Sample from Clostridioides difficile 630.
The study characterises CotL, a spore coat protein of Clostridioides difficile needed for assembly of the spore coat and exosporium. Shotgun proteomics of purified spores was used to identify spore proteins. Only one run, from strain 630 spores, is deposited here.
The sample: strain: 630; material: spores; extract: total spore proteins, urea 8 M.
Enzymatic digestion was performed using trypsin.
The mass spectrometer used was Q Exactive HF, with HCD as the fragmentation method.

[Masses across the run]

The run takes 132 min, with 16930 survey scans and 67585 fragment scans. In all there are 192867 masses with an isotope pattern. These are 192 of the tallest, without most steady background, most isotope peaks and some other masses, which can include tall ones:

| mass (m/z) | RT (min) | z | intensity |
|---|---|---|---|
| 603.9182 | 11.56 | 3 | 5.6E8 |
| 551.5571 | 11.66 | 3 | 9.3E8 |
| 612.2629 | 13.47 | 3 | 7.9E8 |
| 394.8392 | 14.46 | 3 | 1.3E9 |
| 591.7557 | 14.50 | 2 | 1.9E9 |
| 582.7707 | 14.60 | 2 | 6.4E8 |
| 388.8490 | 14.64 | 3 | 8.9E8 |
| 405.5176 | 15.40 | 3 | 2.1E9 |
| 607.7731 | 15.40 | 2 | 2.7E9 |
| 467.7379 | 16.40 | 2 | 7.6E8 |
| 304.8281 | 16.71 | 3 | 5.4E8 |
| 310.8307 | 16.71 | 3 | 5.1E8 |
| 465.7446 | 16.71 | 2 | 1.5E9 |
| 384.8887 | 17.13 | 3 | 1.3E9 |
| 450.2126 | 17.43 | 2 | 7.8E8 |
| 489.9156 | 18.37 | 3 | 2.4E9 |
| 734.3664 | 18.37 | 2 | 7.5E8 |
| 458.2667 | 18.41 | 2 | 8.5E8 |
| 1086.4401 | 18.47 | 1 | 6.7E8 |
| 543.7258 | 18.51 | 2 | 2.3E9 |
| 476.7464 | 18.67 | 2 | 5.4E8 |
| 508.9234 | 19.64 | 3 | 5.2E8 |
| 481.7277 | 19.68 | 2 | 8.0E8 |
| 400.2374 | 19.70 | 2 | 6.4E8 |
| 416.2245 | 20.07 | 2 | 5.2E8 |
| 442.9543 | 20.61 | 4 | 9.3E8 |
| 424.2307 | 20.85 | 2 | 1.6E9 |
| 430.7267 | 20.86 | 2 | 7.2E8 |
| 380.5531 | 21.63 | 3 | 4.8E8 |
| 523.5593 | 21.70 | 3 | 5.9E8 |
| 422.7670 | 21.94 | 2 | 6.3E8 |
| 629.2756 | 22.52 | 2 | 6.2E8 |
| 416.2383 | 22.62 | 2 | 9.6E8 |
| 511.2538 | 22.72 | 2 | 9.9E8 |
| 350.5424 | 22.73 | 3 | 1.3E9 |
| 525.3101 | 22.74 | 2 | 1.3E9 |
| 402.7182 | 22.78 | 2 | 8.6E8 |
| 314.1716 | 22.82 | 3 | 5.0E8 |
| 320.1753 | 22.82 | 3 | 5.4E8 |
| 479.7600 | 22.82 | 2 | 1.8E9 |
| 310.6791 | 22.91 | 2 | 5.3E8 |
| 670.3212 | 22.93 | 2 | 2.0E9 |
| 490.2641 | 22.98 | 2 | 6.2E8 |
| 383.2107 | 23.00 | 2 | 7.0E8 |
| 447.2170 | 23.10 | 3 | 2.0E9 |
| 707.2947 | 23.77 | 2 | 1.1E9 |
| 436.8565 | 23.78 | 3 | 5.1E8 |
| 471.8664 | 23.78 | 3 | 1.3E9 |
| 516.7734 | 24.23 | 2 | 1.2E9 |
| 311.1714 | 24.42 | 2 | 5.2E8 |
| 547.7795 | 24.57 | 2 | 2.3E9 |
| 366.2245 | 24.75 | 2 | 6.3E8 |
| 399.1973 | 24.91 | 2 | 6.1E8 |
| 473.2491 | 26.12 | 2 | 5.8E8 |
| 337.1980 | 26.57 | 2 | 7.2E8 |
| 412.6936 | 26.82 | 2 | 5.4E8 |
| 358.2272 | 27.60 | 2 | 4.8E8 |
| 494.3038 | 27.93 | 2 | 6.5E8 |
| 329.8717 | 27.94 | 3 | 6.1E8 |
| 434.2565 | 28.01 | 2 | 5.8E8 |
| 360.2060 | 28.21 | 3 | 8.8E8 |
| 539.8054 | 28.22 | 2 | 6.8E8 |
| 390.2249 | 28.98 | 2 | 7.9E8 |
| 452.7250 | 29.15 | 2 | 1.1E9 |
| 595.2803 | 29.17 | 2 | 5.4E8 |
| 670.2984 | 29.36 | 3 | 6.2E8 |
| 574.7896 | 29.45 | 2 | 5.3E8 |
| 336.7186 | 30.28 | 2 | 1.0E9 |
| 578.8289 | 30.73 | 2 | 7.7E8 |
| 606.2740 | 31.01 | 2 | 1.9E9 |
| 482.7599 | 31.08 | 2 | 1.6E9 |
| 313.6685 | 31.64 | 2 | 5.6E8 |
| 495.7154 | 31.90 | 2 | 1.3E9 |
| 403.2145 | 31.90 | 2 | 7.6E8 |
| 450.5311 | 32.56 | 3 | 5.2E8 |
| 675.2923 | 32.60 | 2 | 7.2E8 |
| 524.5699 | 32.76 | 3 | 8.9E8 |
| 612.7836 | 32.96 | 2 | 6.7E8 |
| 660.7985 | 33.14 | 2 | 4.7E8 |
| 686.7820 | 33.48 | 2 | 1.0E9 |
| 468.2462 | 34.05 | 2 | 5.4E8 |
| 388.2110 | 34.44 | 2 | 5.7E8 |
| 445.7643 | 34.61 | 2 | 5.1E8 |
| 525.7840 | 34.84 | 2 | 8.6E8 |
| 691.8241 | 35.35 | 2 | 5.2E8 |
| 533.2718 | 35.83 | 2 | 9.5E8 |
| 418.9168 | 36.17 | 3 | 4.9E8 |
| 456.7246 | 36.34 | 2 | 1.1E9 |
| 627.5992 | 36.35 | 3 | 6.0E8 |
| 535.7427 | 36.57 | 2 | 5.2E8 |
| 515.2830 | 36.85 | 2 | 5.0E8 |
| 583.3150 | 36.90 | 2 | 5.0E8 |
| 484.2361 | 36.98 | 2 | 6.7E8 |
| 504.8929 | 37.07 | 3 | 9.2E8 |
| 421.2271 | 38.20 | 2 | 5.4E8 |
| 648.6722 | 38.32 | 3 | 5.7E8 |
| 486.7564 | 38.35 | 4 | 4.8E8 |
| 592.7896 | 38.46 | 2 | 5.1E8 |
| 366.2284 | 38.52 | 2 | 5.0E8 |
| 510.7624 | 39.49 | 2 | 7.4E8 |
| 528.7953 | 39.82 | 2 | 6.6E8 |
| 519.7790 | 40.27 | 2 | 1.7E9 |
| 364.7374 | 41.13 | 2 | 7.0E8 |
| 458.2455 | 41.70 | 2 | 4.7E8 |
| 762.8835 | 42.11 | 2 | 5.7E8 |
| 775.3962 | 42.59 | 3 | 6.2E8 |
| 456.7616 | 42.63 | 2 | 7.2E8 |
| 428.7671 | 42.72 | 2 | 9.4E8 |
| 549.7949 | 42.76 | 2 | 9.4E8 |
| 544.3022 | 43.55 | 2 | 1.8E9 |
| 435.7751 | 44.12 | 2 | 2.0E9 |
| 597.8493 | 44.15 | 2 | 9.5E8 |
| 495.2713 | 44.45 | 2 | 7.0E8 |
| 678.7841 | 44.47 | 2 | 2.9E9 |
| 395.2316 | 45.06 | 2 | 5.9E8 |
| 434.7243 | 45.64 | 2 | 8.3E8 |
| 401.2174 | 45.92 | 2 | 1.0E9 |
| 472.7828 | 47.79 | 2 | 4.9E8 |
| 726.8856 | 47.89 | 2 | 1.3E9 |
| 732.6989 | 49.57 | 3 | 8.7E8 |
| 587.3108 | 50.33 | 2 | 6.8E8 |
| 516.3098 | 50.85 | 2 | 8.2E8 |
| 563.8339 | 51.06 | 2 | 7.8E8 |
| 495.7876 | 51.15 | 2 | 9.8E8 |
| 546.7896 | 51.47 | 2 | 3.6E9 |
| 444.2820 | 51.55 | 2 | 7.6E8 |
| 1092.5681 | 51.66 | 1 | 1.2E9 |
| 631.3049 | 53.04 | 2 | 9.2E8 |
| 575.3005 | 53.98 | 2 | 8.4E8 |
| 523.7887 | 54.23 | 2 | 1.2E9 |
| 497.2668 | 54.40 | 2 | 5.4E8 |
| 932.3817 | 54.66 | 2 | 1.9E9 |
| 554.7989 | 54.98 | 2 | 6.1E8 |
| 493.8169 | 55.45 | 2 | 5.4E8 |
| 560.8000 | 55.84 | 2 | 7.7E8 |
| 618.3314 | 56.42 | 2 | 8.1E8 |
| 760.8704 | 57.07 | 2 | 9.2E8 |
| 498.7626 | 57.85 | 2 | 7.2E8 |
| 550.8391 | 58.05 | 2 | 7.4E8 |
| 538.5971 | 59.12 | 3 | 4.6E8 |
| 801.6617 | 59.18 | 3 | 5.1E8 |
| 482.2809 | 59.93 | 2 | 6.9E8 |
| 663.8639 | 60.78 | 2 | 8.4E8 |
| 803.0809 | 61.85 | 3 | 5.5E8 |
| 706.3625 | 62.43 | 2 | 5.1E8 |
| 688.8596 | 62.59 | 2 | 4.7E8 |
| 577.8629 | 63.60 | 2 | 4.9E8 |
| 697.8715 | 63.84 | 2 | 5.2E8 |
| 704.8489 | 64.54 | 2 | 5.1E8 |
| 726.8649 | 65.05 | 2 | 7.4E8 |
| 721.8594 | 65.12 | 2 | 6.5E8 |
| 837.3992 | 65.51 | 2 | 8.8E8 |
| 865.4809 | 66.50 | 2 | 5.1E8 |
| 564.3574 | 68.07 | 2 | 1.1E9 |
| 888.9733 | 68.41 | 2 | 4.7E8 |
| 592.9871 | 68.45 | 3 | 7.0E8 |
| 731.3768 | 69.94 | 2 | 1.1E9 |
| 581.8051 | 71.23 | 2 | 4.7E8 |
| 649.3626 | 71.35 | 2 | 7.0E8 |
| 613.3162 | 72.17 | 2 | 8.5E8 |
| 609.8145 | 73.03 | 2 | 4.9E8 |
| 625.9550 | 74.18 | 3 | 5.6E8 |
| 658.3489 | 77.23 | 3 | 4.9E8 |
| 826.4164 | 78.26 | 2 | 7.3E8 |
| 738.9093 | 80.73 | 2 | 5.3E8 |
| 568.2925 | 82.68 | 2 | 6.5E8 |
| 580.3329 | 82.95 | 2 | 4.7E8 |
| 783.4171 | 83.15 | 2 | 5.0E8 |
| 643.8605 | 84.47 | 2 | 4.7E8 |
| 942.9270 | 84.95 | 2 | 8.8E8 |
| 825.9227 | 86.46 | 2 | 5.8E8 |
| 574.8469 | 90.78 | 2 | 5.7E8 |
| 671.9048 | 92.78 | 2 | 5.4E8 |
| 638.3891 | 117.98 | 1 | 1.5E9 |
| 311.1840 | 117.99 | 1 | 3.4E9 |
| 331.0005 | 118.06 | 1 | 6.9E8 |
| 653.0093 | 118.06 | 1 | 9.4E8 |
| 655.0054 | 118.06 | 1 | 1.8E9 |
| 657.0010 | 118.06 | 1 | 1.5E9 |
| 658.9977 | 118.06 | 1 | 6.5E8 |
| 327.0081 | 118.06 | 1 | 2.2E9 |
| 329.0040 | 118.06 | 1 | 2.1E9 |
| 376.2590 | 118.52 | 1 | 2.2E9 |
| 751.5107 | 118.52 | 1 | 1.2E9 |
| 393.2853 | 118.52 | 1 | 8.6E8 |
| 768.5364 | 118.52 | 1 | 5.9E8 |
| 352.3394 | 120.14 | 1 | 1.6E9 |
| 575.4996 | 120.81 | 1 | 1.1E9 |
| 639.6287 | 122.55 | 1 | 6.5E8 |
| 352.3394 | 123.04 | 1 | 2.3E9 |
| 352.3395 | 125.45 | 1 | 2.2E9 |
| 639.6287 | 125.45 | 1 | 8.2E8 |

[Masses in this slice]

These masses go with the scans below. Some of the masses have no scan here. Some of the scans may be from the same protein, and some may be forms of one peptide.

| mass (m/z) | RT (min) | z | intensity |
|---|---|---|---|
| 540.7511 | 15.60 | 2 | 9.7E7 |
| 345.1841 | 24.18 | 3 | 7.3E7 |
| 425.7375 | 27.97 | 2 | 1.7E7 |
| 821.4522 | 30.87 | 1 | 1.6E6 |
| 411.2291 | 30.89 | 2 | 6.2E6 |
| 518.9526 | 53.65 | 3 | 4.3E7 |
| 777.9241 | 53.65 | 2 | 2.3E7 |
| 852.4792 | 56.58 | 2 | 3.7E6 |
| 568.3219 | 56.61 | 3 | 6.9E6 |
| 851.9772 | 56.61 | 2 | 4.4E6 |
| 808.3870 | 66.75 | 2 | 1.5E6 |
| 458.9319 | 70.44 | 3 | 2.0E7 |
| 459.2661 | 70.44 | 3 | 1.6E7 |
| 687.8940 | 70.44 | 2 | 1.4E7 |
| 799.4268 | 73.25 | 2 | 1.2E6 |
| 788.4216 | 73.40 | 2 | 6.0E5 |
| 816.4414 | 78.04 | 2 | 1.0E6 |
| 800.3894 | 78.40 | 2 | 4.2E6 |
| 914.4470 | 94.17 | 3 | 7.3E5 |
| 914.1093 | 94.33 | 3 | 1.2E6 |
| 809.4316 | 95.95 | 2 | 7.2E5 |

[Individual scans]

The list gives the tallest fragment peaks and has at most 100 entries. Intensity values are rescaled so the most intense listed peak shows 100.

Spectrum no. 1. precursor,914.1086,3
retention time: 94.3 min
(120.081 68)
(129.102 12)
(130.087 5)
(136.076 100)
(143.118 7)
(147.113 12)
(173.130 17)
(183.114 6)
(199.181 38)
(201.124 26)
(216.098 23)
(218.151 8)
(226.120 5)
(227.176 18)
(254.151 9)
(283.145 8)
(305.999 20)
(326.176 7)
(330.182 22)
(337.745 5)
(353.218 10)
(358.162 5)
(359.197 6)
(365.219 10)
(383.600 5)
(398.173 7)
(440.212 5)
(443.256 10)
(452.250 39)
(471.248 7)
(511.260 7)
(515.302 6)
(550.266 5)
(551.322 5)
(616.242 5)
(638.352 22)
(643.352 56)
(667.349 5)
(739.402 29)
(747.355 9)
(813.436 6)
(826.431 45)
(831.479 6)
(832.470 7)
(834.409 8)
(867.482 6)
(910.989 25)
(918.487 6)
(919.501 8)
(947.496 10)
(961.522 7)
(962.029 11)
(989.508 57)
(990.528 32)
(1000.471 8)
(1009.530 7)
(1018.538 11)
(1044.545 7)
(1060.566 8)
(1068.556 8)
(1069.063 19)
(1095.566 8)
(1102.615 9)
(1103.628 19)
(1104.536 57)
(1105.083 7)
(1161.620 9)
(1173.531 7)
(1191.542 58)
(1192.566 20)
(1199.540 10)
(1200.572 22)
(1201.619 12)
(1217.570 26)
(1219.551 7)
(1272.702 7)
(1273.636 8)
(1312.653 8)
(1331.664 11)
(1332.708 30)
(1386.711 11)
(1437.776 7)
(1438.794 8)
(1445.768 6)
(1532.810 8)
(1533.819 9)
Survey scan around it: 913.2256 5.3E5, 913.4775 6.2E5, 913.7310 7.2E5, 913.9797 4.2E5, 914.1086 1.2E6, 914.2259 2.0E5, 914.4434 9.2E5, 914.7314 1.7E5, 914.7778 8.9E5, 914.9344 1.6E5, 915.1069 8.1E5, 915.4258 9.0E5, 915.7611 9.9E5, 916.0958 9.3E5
Peak annotations:
F immonium	120.08
y1-H2O	129.10
y1-NH3	130.09
Y immonium	136.08
y1	147.11
a2	173.13
y3²⁺	183.11
b2	201.12
y2	218.15
b3-H2O	330.18
y3	365.22
internal SFY	398.17
internal PLDN	440.21
y4	452.25
b4	511.26
y5	551.32
y6	638.35
y7	739.40
y8	826.43
a8	919.50
b8	947.50
y9	989.51
y18-H2O²⁺	1000.47
b9	1044.55
y10	1104.54
y11-H2O	1173.53
y11	1191.54
b12	1386.71
Rank 1: ISFYVLHSPLDNYSDYSTSVSFAK [0.99]
From: GTP cyclohydrolase 1 type 2 homolog (CD630_06720, Q189L6)

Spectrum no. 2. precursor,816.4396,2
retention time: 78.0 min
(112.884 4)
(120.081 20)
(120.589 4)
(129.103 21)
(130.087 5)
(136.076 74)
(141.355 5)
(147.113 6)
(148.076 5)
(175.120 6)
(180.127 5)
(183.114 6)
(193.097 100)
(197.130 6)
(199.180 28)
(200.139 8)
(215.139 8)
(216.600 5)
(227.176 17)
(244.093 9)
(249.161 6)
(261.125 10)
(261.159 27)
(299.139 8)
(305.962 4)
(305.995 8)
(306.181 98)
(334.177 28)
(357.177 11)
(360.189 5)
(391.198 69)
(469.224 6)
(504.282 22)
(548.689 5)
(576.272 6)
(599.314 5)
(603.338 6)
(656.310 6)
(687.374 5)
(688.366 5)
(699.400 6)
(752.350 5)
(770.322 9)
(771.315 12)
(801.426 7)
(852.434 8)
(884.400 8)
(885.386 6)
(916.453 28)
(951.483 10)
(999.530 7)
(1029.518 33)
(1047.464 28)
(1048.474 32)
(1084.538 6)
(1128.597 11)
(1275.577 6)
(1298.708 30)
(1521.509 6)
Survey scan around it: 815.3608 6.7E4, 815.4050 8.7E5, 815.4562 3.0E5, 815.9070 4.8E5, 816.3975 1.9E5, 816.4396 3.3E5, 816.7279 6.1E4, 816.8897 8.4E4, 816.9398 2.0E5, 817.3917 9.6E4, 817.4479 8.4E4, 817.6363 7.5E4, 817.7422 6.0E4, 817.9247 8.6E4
Peak annotations:
y1-H2O	129.10
y1-NH3	130.09
Y immonium	136.08
y1	147.11
a1	193.10
y2	261.16
a2	306.18
b2	334.18
b3	391.20
b4	504.28
y5-NH3	599.31
b5	603.34
y6	687.37
y7	801.43
y8	916.45
b9-NH3	999.53
y9	1029.52
y10	1128.60
y12	1298.71
Rank 1: (cam)-YIGLVLDNAQNINK [0.70]; anything else [0.30]
From: GTP cyclohydrolase 1 type 2 homolog (CD630_06720, Q189L6), if the peptide is right

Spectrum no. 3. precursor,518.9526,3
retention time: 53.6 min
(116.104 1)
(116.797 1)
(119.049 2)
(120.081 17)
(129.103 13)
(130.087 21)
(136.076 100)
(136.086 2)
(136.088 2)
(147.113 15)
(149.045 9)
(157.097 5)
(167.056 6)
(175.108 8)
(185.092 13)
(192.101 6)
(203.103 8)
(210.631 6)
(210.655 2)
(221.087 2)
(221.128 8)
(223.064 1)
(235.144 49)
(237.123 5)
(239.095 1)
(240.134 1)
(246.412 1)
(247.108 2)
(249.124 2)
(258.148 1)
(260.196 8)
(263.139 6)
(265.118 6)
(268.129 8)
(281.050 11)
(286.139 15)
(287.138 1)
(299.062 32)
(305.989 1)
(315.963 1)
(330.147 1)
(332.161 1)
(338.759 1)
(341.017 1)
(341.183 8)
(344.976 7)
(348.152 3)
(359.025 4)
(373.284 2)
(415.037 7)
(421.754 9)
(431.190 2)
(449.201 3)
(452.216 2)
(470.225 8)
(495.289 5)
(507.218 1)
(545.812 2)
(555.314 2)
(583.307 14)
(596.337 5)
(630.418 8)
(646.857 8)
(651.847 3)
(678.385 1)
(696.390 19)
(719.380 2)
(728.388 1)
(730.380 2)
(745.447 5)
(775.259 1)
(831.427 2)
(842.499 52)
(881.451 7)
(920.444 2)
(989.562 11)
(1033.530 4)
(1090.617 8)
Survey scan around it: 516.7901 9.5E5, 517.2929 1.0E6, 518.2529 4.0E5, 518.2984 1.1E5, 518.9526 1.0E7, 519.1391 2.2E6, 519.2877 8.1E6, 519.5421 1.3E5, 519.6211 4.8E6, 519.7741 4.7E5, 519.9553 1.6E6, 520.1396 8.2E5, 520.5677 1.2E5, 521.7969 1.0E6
Peak annotations:
F immonium	120.08
y1-H2O	129.10
y1-NH3	130.09
Y immonium	136.08
y1	147.11
internal TT-CO	175.11
internal TT-H2O	185.09
internal TT	203.10
internal TF-CO	221.13
a2	235.14
internal YT-CO	237.12
internal KE-H2O	240.13
internal YT-H2O	247.11
internal TF	249.12
internal KE	258.15
y2	260.20
b2	263.14
internal YT	265.12
internal PDK	341.18
y3	373.28
y7²⁺	421.75
internal PDKE	470.23
y8²⁺	495.29
y9²⁺	545.81
internal PDKEI	583.31
y10²⁺	596.34
y5	630.42
y11²⁺	646.86
internal PDKEII	696.39
y12-H2O²⁺	719.38
y12²⁺	728.39
y6	745.45
y7	842.50
y8	989.56
y9	1090.62
Rank 1: VYTTTFPDKEIIK [0.99]
From: GTP cyclohydrolase 1 type 2 homolog (CD630_06720, Q189L6)

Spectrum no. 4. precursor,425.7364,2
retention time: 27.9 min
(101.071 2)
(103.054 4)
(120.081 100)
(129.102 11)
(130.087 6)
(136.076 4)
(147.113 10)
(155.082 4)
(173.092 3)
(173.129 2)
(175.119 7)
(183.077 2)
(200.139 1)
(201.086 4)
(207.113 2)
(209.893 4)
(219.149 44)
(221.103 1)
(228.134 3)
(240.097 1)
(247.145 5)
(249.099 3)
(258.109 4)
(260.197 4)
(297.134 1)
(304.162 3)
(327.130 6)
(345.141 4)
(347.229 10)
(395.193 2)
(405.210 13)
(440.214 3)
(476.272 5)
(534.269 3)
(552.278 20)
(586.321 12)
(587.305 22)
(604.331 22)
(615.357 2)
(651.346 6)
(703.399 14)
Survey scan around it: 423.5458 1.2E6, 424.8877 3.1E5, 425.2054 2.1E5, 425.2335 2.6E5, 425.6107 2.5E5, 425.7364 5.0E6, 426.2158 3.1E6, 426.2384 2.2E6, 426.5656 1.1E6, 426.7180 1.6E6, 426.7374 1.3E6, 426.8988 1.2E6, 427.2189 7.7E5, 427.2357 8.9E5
Peak annotations:
Q immonium	101.07
F immonium	120.08
y1-H2O	129.10
y1-NH3	130.09
y1	147.11
internal VQ-CO	200.14
a2	219.15
internal VQ	228.13
internal QE-H2O	240.10
b2	247.15
internal QE	258.11
y2	260.20
internal QES-H2O	327.13
internal QES	345.14
y3	347.23
y4	476.27
y5-H2O	586.32
y5-NH3	587.31
y5	604.33
y6	703.40
Rank 1: FVQESIK [0.99]
From: Diaminopimelate epimerase (dapF, Q182T1)

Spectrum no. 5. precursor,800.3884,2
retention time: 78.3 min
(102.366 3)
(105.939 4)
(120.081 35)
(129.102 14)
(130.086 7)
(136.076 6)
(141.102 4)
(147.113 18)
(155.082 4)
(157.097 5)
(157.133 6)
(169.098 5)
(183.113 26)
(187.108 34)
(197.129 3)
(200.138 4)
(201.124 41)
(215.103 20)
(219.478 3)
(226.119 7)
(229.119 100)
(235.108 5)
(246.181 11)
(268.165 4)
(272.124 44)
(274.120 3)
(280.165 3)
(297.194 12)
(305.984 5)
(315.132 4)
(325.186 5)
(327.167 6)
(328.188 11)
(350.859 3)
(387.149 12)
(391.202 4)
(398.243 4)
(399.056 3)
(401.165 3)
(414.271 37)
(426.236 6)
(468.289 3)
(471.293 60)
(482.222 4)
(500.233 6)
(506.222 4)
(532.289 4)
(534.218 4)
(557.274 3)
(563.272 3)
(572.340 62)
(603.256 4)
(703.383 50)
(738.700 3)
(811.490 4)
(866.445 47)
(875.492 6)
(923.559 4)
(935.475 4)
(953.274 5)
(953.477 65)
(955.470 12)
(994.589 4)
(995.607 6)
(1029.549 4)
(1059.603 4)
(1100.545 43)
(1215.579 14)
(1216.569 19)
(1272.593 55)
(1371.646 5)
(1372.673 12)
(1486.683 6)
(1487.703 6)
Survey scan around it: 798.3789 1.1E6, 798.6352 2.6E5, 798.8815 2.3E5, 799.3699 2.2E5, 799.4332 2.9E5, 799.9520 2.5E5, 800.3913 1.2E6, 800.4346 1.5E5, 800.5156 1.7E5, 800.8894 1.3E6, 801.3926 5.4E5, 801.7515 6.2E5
Peak annotations:
F immonium	120.08
y1-H2O	129.10
y1-NH3	130.09
Y immonium	136.08
internal PA-CO	141.10
y1	147.11
internal GP	155.08
internal VG	157.10
internal PA	169.10
internal DV-CO	187.11
a2	201.12
internal DV	215.10
internal GPA	226.12
b2	229.12
internal FS	235.11
y2	246.18
internal PAV	268.17
internal DVG	272.12
internal GPAV	325.19
internal TGPA	327.17
b3	328.19
internal DVGD	387.15
y4	414.27
y5	471.29
b5-H2O	482.22
b5	500.23
y6	572.34
y7	703.38
y8	866.45
y9-H2O	935.48
y9	953.48
y10	1100.55
y11	1215.58
y12	1272.59
y14	1486.68
Rank 1: IDVGDFSYMTGPAVK [0.99]
From: Diaminopimelate epimerase (dapF, Q182T1)

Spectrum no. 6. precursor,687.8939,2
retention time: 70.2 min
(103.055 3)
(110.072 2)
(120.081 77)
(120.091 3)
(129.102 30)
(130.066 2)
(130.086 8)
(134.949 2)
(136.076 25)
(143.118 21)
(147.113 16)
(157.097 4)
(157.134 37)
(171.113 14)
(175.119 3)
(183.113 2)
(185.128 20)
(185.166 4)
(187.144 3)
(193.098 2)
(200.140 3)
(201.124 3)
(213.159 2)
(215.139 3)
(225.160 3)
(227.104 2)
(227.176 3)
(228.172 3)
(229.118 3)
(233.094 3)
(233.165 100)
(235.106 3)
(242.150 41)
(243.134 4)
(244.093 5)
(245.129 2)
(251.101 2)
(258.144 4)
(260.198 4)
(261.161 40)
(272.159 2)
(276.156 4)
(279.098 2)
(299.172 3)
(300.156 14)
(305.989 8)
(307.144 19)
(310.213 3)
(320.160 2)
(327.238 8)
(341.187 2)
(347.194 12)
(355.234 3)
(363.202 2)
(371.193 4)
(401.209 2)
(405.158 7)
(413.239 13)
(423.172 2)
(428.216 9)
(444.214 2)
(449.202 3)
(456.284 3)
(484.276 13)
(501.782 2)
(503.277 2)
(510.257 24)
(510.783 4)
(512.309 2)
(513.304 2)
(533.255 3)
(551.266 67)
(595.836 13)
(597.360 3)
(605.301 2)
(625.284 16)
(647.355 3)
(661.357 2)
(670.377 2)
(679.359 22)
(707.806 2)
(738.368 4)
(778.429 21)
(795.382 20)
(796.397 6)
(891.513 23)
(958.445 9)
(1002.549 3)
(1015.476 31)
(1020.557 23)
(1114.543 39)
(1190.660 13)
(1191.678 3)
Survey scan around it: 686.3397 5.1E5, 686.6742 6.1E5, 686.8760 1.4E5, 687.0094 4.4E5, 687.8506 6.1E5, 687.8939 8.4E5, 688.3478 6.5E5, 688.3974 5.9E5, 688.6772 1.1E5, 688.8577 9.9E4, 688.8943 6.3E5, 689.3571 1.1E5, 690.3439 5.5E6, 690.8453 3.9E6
Peak annotations:
F immonium	120.08
y1-H2O	129.10
y1-NH3	130.09
internal LG-CO	143.12
y1	147.11
a2	157.13
internal LG	171.11
b2	185.13
internal IV-CO	185.17
internal IV	213.16
internal LE-CO	215.14
internal VK	228.17
b3	242.15
internal LE	243.13
internal PF	245.13
internal GLE	300.16
y2	307.14
a4	327.24
b4	355.23
internal PFC(cam)	405.16
internal LGLE	413.24
a5	456.28
b5	484.28
y8-H2O²⁺	501.78
y8²⁺	510.78
y4-H2O	533.26
y4	551.27
y10²⁺	595.84
b6	597.36
y5	679.36
y6	778.43
y7	891.51
y8-H2O	1002.55
y8	1020.56
y10	1190.66
Rank 1: ALGLEIVKPFC(cam)K [0.99]
From: GTP cyclohydrolase 1 type 2 homolog (CD630_06720, Q189L6)
Likely also present: FIVGYGIDYAEK (2+, m/z 687.85): b2 261.16, y2 276.16, y3 347.19, y4 510.26, y5 625.28, y6 738.37, y9 1015.48, y10 1114.54

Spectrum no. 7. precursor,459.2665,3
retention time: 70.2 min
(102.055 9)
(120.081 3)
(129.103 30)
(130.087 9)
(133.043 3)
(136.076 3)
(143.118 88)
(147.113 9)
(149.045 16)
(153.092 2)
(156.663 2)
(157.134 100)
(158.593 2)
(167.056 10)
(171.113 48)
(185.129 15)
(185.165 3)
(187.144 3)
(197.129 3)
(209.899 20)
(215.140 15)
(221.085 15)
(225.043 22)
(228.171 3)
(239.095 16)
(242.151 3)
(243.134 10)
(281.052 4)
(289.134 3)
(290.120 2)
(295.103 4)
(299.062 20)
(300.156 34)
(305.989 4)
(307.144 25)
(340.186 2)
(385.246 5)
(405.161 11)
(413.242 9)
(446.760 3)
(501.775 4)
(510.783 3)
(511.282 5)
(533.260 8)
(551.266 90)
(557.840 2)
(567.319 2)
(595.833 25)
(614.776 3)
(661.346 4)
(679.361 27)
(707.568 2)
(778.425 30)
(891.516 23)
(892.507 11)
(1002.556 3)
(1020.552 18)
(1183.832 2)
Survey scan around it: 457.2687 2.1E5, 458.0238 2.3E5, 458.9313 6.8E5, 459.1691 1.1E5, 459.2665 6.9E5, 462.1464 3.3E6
Peak annotations:
E immonium	102.06
F immonium	120.08
y1-H2O	129.10
y1-NH3	130.09
C(cam) immonium	133.04
internal LG-CO	143.12
y1	147.11
a2	157.13
internal LG	171.11
b2	185.13
internal LE-CO	215.14
internal VK	228.17
b3	242.15
internal LE	243.13
y2-H2O	289.13
y2-NH3	290.12
internal GLE	300.16
y2	307.14
y5²⁺	340.19
internal PFC(cam)	405.16
internal LGLE	413.24
y8-H2O²⁺	501.78
y8²⁺	510.78
y8²⁺ iso1	511.28
y4	551.27
y9²⁺	567.32
y10²⁺	595.83
y5	679.36
y6	778.43
y7	891.52
y8-H2O	1002.56
y8	1020.55
Rank 1: ALGLEIVKPFC(cam)K isolated at M+1 [0.99]
From: GTP cyclohydrolase 1 type 2 homolog (CD630_06720, Q189L6)

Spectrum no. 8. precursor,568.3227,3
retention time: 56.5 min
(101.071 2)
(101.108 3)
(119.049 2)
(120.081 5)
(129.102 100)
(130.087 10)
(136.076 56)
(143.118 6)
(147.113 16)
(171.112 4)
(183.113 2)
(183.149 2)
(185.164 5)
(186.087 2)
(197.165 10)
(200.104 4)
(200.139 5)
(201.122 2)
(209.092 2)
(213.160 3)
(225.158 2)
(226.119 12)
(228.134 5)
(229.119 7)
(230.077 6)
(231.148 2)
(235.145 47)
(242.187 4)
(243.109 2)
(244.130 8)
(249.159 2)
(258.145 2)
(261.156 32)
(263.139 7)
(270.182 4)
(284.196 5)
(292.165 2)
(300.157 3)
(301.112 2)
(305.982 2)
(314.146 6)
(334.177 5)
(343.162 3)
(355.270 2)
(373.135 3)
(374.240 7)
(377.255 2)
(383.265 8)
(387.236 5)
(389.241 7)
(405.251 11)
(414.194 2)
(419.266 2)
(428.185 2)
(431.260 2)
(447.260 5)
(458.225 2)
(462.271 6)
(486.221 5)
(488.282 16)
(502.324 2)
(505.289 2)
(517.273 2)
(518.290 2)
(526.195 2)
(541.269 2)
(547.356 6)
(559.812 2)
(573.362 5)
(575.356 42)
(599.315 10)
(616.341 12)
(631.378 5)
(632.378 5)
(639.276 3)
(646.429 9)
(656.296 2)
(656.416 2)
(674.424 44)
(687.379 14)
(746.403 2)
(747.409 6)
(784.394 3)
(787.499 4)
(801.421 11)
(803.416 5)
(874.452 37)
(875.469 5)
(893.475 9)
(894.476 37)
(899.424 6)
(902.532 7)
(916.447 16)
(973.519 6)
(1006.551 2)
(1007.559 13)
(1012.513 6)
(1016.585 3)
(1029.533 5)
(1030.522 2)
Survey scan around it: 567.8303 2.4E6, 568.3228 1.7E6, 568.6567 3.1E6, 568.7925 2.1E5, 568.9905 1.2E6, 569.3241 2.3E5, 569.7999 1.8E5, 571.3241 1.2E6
Peak annotations:
Q immonium	101.07
a1	101.11
y1-H2O	129.10
y1-NH3	130.09
Y immonium	136.08
internal IG-CO	143.12
y1	147.11
internal IG	171.11
internal LV-CO	185.16
internal NA	186.09
internal AQ	200.10
internal NI-CO	200.14
internal LD-CO	201.12
internal LV	213.16
internal NI	228.13
internal LD	229.12
internal DN	230.08
internal QN	243.11
y2-NH3	244.13
y2	261.16
internal GLV	270.18
internal IGL	284.20
b2	292.17
internal DNA	301.11
internal NAQ	314.15
internal YIG	334.18
internal LDN	343.16
y3	374.24
a3	377.26
internal IGLV	383.27
b3-H2O	387.24
b3	405.25
internal YIGL	447.26
b4	462.27
y4	488.28
b5	575.36
y5-NH3	599.32
y5	616.34
a6	646.43
b6-H2O	656.42
b6	674.42
y6	687.38
y7-NH3	784.39
y7	801.42
y8-NH3	899.42
b8	902.53
y8	916.45
y9-NH3	1012.51
b9	1016.59
y9	1029.53
Rank 1: KYIGLVLDNAQNINK [0.99]
From: GTP cyclohydrolase 1 type 2 homolog (CD630_06720, Q189L6)

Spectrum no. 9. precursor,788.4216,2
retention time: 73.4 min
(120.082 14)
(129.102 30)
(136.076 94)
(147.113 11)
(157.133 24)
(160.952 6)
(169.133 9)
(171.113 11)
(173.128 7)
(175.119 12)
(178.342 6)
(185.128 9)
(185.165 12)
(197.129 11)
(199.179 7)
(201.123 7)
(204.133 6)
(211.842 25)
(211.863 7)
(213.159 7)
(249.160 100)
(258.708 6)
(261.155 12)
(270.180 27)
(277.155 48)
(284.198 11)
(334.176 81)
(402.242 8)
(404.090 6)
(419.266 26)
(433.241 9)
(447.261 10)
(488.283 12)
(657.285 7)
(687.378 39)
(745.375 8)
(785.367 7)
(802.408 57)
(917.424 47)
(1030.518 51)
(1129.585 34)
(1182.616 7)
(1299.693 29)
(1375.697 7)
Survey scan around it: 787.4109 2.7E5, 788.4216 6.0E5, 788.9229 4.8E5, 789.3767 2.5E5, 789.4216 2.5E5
Relative to scan 8, this peptide measures about 127.12 Da lighter. The peaks in common include scan 8's y1, y2, y4 and y6.
Peak annotations:
y1-H2O	129.10
Y immonium	136.08
y1	147.11
internal IG	171.11
internal LV-CO	185.17
internal LV	213.16
a2	249.16
y2	261.16
internal GLV	270.18
b2	277.16
internal IGL	284.20
b3	334.18
a4	419.27
b4	447.26
y4	488.28
y6	687.38
y7	802.41
y9	1030.52
y10	1129.59
y12	1299.69
Rank 1: YIGLVLDN(deam)AQNINK [0.95]
From: GTP cyclohydrolase 1 type 2 homolog (CD630_06720, Q189L6)

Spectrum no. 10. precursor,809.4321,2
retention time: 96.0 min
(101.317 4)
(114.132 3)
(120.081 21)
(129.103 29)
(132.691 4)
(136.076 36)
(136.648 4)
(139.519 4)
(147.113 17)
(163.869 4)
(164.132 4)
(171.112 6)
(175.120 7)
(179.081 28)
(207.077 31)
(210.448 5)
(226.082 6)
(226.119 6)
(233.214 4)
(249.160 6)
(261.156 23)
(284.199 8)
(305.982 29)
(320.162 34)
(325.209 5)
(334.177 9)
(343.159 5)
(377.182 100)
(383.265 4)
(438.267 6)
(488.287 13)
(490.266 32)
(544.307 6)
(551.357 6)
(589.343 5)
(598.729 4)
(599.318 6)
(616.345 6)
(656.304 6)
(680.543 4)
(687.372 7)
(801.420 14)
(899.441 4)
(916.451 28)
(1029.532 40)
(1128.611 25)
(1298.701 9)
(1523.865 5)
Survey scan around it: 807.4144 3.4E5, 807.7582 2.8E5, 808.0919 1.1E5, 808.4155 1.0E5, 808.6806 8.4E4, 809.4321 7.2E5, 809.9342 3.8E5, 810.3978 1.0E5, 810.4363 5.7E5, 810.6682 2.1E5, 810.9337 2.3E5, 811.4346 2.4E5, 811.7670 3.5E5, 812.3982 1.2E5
Relative to scan 9, the neutral mass is about 42.02 Da heavier. Shared peaks include scan 9's y1, y2, y4 and y6.
Peak annotations:
y1-H2O	129.10
Y immonium	136.08
y1	147.11
internal IG	171.11
a1	179.08
b1	207.08
y2	261.16
internal IGL	284.20
b2	320.16
internal LDN	343.16
b3	377.18
internal IGLV	383.27
y4	488.29
b4	490.27
b5	589.34
y5-NH3	599.32
y5	616.35
y6	687.37
y7	801.42
y8	916.45
y9	1029.53
y10	1128.61
y12	1298.70
Rank 1: (carb)-YIGLVLDNAQNINK [0.90]
From: GTP cyclohydrolase 1 type 2 homolog (CD630_06720, Q189L6)

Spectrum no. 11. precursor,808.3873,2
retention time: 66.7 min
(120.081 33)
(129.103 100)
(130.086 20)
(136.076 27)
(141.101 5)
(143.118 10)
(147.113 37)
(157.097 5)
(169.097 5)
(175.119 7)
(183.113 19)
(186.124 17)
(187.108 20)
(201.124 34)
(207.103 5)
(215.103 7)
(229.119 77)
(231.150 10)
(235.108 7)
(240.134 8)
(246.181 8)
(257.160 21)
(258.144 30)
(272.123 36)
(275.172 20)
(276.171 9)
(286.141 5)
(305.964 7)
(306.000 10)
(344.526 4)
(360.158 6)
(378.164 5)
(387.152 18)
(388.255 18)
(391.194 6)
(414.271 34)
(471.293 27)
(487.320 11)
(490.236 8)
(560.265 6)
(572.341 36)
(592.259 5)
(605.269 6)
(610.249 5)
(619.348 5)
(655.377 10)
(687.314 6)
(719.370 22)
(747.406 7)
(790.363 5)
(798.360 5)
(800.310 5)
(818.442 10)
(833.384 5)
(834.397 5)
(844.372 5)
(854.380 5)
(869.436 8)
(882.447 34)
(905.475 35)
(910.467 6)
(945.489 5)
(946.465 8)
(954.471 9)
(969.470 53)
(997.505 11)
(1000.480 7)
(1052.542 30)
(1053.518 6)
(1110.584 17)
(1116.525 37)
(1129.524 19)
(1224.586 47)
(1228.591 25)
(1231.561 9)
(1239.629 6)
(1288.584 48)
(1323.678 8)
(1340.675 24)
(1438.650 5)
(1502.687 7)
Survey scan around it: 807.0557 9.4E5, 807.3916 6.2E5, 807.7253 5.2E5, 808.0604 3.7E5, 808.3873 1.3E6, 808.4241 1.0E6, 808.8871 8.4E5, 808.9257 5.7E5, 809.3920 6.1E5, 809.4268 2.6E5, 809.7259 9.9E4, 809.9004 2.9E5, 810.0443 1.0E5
Against scan 5, the neutral mass is about 16.00 Da heavier. Recurring here: scan 5's b2, y1, y2, y4, y5 and y6. Shifted by that mass: that scan's y7 to 719.37, y8 to 882.45, y9 to 969.47, y11 to 1231.56, y12 to 1288.58.
Peak annotations:
F immonium	120.08
y1-H2O	129.10
y1-NH3	130.09
Y immonium	136.08
internal PA-CO	141.10
y1	147.11
internal VG	157.10
internal PA	169.10
internal DV-CO	187.11
a2	201.12
internal DV	215.10
b2	229.12
internal FS	235.11
y2	246.18
internal DVG	272.12
internal DVGD	387.15
y4	414.27
y5	471.29
y6	572.34
y7-CH4SO	655.38
y7	719.37
y8-CH4SO	818.44
y8	882.45
y9-CH4SO	905.48
y9	969.47
y10-CH4SO	1052.54
y12-CH4SO	1224.59
y11	1231.56
y12	1288.58
y14	1502.69
Rank 1: IDVGDFSYM(ox)TGPAVK [0.99]
From: Diaminopimelate epimerase (dapF, Q182T1)
Likely also present: KFTELSYMEVIQK (2+, m/z 808.42): y2 275.17, b2 276.17, y3 388.26, y4 487.32, b5 619.35, y6 747.41, b7 869.44, y7 910.47, y8 997.51, b8 1000.48, y9 1110.58, b9 1129.52, b10 1228.59, y10 1239.63, y11 1340.68

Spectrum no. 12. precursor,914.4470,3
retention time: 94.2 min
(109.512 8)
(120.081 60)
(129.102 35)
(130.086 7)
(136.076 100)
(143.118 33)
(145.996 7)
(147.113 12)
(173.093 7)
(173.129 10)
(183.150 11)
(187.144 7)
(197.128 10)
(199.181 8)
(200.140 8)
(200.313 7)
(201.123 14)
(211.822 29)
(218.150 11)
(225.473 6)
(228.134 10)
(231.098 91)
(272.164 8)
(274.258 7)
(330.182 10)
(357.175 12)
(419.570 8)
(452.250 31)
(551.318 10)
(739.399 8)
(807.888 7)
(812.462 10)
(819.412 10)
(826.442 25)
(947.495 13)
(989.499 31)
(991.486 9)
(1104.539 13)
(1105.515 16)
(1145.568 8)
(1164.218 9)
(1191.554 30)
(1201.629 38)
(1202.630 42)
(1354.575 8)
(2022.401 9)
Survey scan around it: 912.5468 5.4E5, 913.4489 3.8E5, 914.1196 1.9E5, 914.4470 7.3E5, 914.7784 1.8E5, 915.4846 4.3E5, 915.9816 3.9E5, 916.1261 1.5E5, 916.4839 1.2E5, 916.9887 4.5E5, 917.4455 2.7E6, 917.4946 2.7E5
Peak annotations:
F immonium	120.08
y1-H2O	129.10
y1-NH3	130.09
Y immonium	136.08
y1	147.11
a2	173.13
y2-H2O	200.14
b2	201.12
y2	218.15
b3-H2O	330.18
y4	452.25
y5	551.32
y7	739.40
y8	826.44
b8	947.50
y9	989.50
y10	1104.54
y11	1191.55
Rank 1: ISFYVLHSPLDNYSDYSTSVSFAK isolated at M+1 [0.90]
From: GTP cyclohydrolase 1 type 2 homolog (CD630_06720, Q189L6)

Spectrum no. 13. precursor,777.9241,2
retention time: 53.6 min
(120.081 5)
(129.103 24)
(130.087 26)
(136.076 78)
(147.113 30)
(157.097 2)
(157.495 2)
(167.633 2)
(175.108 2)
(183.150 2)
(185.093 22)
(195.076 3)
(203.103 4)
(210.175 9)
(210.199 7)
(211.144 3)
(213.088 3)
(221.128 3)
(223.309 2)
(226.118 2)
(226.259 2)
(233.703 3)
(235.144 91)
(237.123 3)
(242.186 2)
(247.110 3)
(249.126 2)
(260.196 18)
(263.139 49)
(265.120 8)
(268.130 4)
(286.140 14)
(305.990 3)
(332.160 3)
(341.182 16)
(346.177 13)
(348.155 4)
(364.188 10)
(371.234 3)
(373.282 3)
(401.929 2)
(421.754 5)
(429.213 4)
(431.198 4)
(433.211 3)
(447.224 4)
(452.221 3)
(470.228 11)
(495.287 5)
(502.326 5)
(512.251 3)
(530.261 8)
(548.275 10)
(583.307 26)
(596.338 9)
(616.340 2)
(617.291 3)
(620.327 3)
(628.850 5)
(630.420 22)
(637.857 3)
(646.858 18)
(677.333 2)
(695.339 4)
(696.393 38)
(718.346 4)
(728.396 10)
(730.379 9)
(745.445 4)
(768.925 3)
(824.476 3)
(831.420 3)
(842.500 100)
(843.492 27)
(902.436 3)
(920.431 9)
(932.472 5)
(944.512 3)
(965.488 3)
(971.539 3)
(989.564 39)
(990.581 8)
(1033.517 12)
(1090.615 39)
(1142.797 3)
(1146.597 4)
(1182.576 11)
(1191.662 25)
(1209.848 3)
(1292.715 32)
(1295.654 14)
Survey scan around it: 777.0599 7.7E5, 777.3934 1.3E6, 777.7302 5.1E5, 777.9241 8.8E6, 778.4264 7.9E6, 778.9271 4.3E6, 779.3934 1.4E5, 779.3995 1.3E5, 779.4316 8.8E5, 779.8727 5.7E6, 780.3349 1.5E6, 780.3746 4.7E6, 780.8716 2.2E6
The same neutral mass as scan 3, at another charge and at about the same time. Recurring here: scan 3's y7, y7²⁺, y8, y8²⁺, y9, y10²⁺, y11²⁺ and y12²⁺.
Peak annotations:
F immonium	120.08
y1-H2O	129.10
y1-NH3	130.09
Y immonium	136.08
y1	147.11
internal TT-CO	175.11
internal PD-CO	185.09
internal TT	203.10
internal PD	213.09
internal TF-CO	221.13
a2	235.14
internal YT-CO	237.12
y2-H2O	242.19
internal YT-H2O	247.11
internal TF	249.13
y2	260.20
b2	263.14
internal YT	265.12
internal PDK	341.18
b3-H2O	346.18
b3	364.19
y3	373.28
y7²⁺	421.75
b4-H2O	447.22
internal PDKE	470.23
y8²⁺	495.29
y4	502.33
b5-H2O	548.28
internal PDKEI	583.31
y10²⁺	596.34
y5	630.42
y11-H2O²⁺	637.86
y11²⁺	646.86
b6-H2O	695.34
internal PDKEII	696.39
y12²⁺	728.40
y6	745.45
precursor-H2O²⁺	768.93
y7	842.50
y8	989.56
y9	1090.62
b10	1182.58
y10	1191.66
y11	1292.72
b11	1295.65
Rank 1: VYTTTFPDKEIIK [0.99]
From: GTP cyclohydrolase 1 type 2 homolog (CD630_06720, Q189L6)

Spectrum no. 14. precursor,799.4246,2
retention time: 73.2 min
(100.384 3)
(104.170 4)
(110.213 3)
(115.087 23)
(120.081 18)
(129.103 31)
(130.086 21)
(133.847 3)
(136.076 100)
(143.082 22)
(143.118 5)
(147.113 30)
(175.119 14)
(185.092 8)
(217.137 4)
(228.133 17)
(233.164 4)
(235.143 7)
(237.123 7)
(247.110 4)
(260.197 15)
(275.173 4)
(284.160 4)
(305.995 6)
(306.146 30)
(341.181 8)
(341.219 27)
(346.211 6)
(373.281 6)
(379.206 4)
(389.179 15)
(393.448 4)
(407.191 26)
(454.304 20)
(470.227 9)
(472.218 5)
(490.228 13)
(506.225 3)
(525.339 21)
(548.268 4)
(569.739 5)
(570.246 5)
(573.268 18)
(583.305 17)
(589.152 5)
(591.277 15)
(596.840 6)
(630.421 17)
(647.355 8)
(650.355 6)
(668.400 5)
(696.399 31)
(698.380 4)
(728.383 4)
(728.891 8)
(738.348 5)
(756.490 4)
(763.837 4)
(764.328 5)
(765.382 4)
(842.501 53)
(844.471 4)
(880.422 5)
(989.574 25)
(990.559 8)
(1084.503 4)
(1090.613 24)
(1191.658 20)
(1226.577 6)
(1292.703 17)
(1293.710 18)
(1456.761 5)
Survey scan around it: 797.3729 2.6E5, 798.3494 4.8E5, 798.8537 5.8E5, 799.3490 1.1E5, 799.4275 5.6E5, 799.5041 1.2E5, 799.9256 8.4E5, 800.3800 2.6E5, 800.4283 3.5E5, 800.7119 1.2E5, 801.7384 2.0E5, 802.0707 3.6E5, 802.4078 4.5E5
Relative to scan 3, this peptide measures about 43.00 Da heavier. The peaks in common include scan 3's y1, y2, y3, y5, y7, y8, y9 and y12²⁺. Shifted by that mass: scan 3's b2 to 306.15.
Peak annotations:
a1	115.09
F immonium	120.08
y1-H2O	129.10
y1-NH3	130.09
Y immonium	136.08
b1	143.08
y1	147.11
y2	260.20
b2	306.15
internal PDK	341.18
y3	373.28
b3-H2O	389.18
b3	407.19
internal PDKE	470.23
b4-H2O	490.23
internal PDKEI	583.31
b5-H2O	591.28
y5	630.42
y12²⁺	728.38
b6-H2O	738.35
y7	842.50
y8	989.57
y9	1090.61
y10	1191.66
y11	1292.70
y11 iso1	1293.71
Rank 1: (carb)-VYTTTFPDKEIIK [0.85]; anything else [0.15]
From: GTP cyclohydrolase 1 type 2 homolog (CD630_06720, Q189L6)

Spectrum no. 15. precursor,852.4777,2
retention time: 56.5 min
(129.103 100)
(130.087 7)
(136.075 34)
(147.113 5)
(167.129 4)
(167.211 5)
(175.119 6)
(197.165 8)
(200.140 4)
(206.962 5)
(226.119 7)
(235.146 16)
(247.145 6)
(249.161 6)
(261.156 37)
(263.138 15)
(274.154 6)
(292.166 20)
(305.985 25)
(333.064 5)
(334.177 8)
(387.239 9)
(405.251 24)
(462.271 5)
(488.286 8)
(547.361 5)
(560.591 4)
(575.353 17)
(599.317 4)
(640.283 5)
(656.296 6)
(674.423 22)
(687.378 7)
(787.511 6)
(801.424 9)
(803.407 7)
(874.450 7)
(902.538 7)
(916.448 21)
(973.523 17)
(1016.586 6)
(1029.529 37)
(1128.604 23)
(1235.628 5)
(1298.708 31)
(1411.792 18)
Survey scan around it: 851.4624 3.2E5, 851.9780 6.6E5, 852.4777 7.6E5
Peak annotations:
y1-H2O	129.10
y1-NH3	130.09
Y immonium	136.08
y1	147.11
y2	261.16
b2-H2O	274.15
b2	292.17
internal YIG	334.18
b3-H2O	387.24
b3	405.25
b4	462.27
y4	488.29
a5	547.36
b5	575.35
y5-NH3	599.32
b6	674.42
y6	687.38
b7	787.51
y7	801.42
b8	902.54
y8	916.45
b9	1016.59
y9	1029.53
y10	1128.60
y12	1298.71
y13	1411.79
Rank 1: KYIGLVLDNAQNINK isolated at M+1 [0.99]
From: GTP cyclohydrolase 1 type 2 homolog (CD630_06720, Q189L6)

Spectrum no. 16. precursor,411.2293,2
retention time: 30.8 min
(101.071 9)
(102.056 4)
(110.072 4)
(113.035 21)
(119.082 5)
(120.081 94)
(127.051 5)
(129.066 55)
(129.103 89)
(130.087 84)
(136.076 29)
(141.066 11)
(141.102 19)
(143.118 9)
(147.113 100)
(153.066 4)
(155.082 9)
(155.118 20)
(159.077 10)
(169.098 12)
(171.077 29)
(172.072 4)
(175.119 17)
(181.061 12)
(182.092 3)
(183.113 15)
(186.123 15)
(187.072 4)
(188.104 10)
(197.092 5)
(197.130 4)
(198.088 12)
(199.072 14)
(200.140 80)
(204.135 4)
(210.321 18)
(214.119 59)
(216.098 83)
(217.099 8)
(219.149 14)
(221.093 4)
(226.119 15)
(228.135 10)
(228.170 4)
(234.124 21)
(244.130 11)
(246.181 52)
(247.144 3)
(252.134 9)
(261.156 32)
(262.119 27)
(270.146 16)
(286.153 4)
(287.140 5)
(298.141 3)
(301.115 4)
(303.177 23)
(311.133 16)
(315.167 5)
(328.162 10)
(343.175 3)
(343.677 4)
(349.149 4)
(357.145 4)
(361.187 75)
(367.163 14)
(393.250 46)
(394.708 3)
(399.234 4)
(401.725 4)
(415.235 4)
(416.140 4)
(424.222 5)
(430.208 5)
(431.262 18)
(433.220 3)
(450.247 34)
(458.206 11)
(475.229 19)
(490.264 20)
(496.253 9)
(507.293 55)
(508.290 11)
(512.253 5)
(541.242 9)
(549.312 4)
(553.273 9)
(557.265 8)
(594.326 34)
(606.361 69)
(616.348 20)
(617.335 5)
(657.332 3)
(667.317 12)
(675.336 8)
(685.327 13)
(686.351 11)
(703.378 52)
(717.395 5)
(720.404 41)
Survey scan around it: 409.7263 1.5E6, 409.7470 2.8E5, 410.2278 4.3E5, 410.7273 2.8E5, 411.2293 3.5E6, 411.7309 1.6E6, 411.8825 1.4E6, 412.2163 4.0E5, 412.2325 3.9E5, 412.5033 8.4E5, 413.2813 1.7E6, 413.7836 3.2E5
Peak annotations:
F immonium	120.08
y1-H2O	129.10
y1-NH3	130.09
y1	147.11
a2	188.10
b2-H2O	198.09
b2-NH3	199.07
b2	216.10
y2-H2O	228.17
y2	246.18
b3-NH3	298.14
b3	315.17
internal NVN	328.16
internal VNF	361.19
y3	393.25
internal NVNF	475.23
y4-NH3	490.26
y4	507.29
y5	606.36
b6-H2O	657.33
y6-NH3	703.38
y6	720.40
Rank 1: TNVNFVK [0.99]
From: Diaminopimelate epimerase (dapF, Q182T1)
Likely also present: EIRDGNVFQR (3+, m/z 411.88): y1 175.12, y2 303.18, b3 399.23, y3 450.25, y4 549.31, b6 685.33

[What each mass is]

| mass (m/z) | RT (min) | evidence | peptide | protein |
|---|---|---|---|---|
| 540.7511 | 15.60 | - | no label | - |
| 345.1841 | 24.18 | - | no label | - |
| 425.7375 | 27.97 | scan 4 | FVQESIK | dapF |
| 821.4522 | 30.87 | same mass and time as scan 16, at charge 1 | TNVNFVK | dapF |
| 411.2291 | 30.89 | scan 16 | TNVNFVK | dapF |
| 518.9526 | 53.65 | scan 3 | VYTTTFPDKEIIK | GTP cyclohydrolase 1 type 2 homolog (Q189L6) |
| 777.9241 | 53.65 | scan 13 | VYTTTFPDKEIIK | GTP cyclohydrolase 1 type 2 homolog (Q189L6) |
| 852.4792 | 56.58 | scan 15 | KYIGLVLDNAQNINK isolated at M+1 | GTP cyclohydrolase 1 type 2 homolog (Q189L6) |
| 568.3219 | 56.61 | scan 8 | KYIGLVLDNAQNINK | GTP cyclohydrolase 1 type 2 homolog (Q189L6) |
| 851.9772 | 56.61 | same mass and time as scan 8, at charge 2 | KYIGLVLDNAQNINK | GTP cyclohydrolase 1 type 2 homolog (Q189L6) |
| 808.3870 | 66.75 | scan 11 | IDVGDFSYM(ox)TGPAVK | dapF |
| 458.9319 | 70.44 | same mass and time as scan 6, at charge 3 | ALGLEIVKPFC(cam)K | GTP cyclohydrolase 1 type 2 homolog (Q189L6) |
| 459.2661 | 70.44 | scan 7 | ALGLEIVKPFC(cam)K isolated at M+1 | GTP cyclohydrolase 1 type 2 homolog (Q189L6) |
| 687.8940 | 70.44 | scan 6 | ALGLEIVKPFC(cam)K | GTP cyclohydrolase 1 type 2 homolog (Q189L6) |
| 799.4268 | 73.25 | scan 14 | (carb)-VYTTTFPDKEIIK | GTP cyclohydrolase 1 type 2 homolog (Q189L6) |
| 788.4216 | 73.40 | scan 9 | YIGLVLDN(deam)AQNINK | GTP cyclohydrolase 1 type 2 homolog (Q189L6) |
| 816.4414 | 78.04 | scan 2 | (cam)-YIGLVLDNAQNINK (uncertain) | GTP cyclohydrolase 1 type 2 homolog (Q189L6), if the peptide is right |
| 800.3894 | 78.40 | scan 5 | IDVGDFSYMTGPAVK | dapF |
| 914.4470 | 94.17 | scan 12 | ISFYVLHSPLDNYSDYSTSVSFAK isolated at M+1 | GTP cyclohydrolase 1 type 2 homolog (Q189L6) |
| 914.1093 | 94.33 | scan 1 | ISFYVLHSPLDNYSDYSTSVSFAK | GTP cyclohydrolase 1 type 2 homolog (Q189L6) |
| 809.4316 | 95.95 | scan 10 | (carb)-YIGLVLDNAQNINK | GTP cyclohydrolase 1 type 2 homolog (Q189L6) |

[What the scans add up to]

- Scans 1, 3, 6, 7, 8, 9, 10, 12, 13, 14 and 15: 5 peptides of GTP cyclohydrolase 1 type 2 homolog (CD630_06720, Q189L6). These scans cover residues 15-42 and 87-122 of its 261 residues. Scan 2 may belong here too.
- Scans 4, 5, 11 and 16: 3 peptides of Diaminopimelate epimerase (dapF, Q182T1). These scans cover residues 141-147, 194-200 and 254-268 of its 276 residues.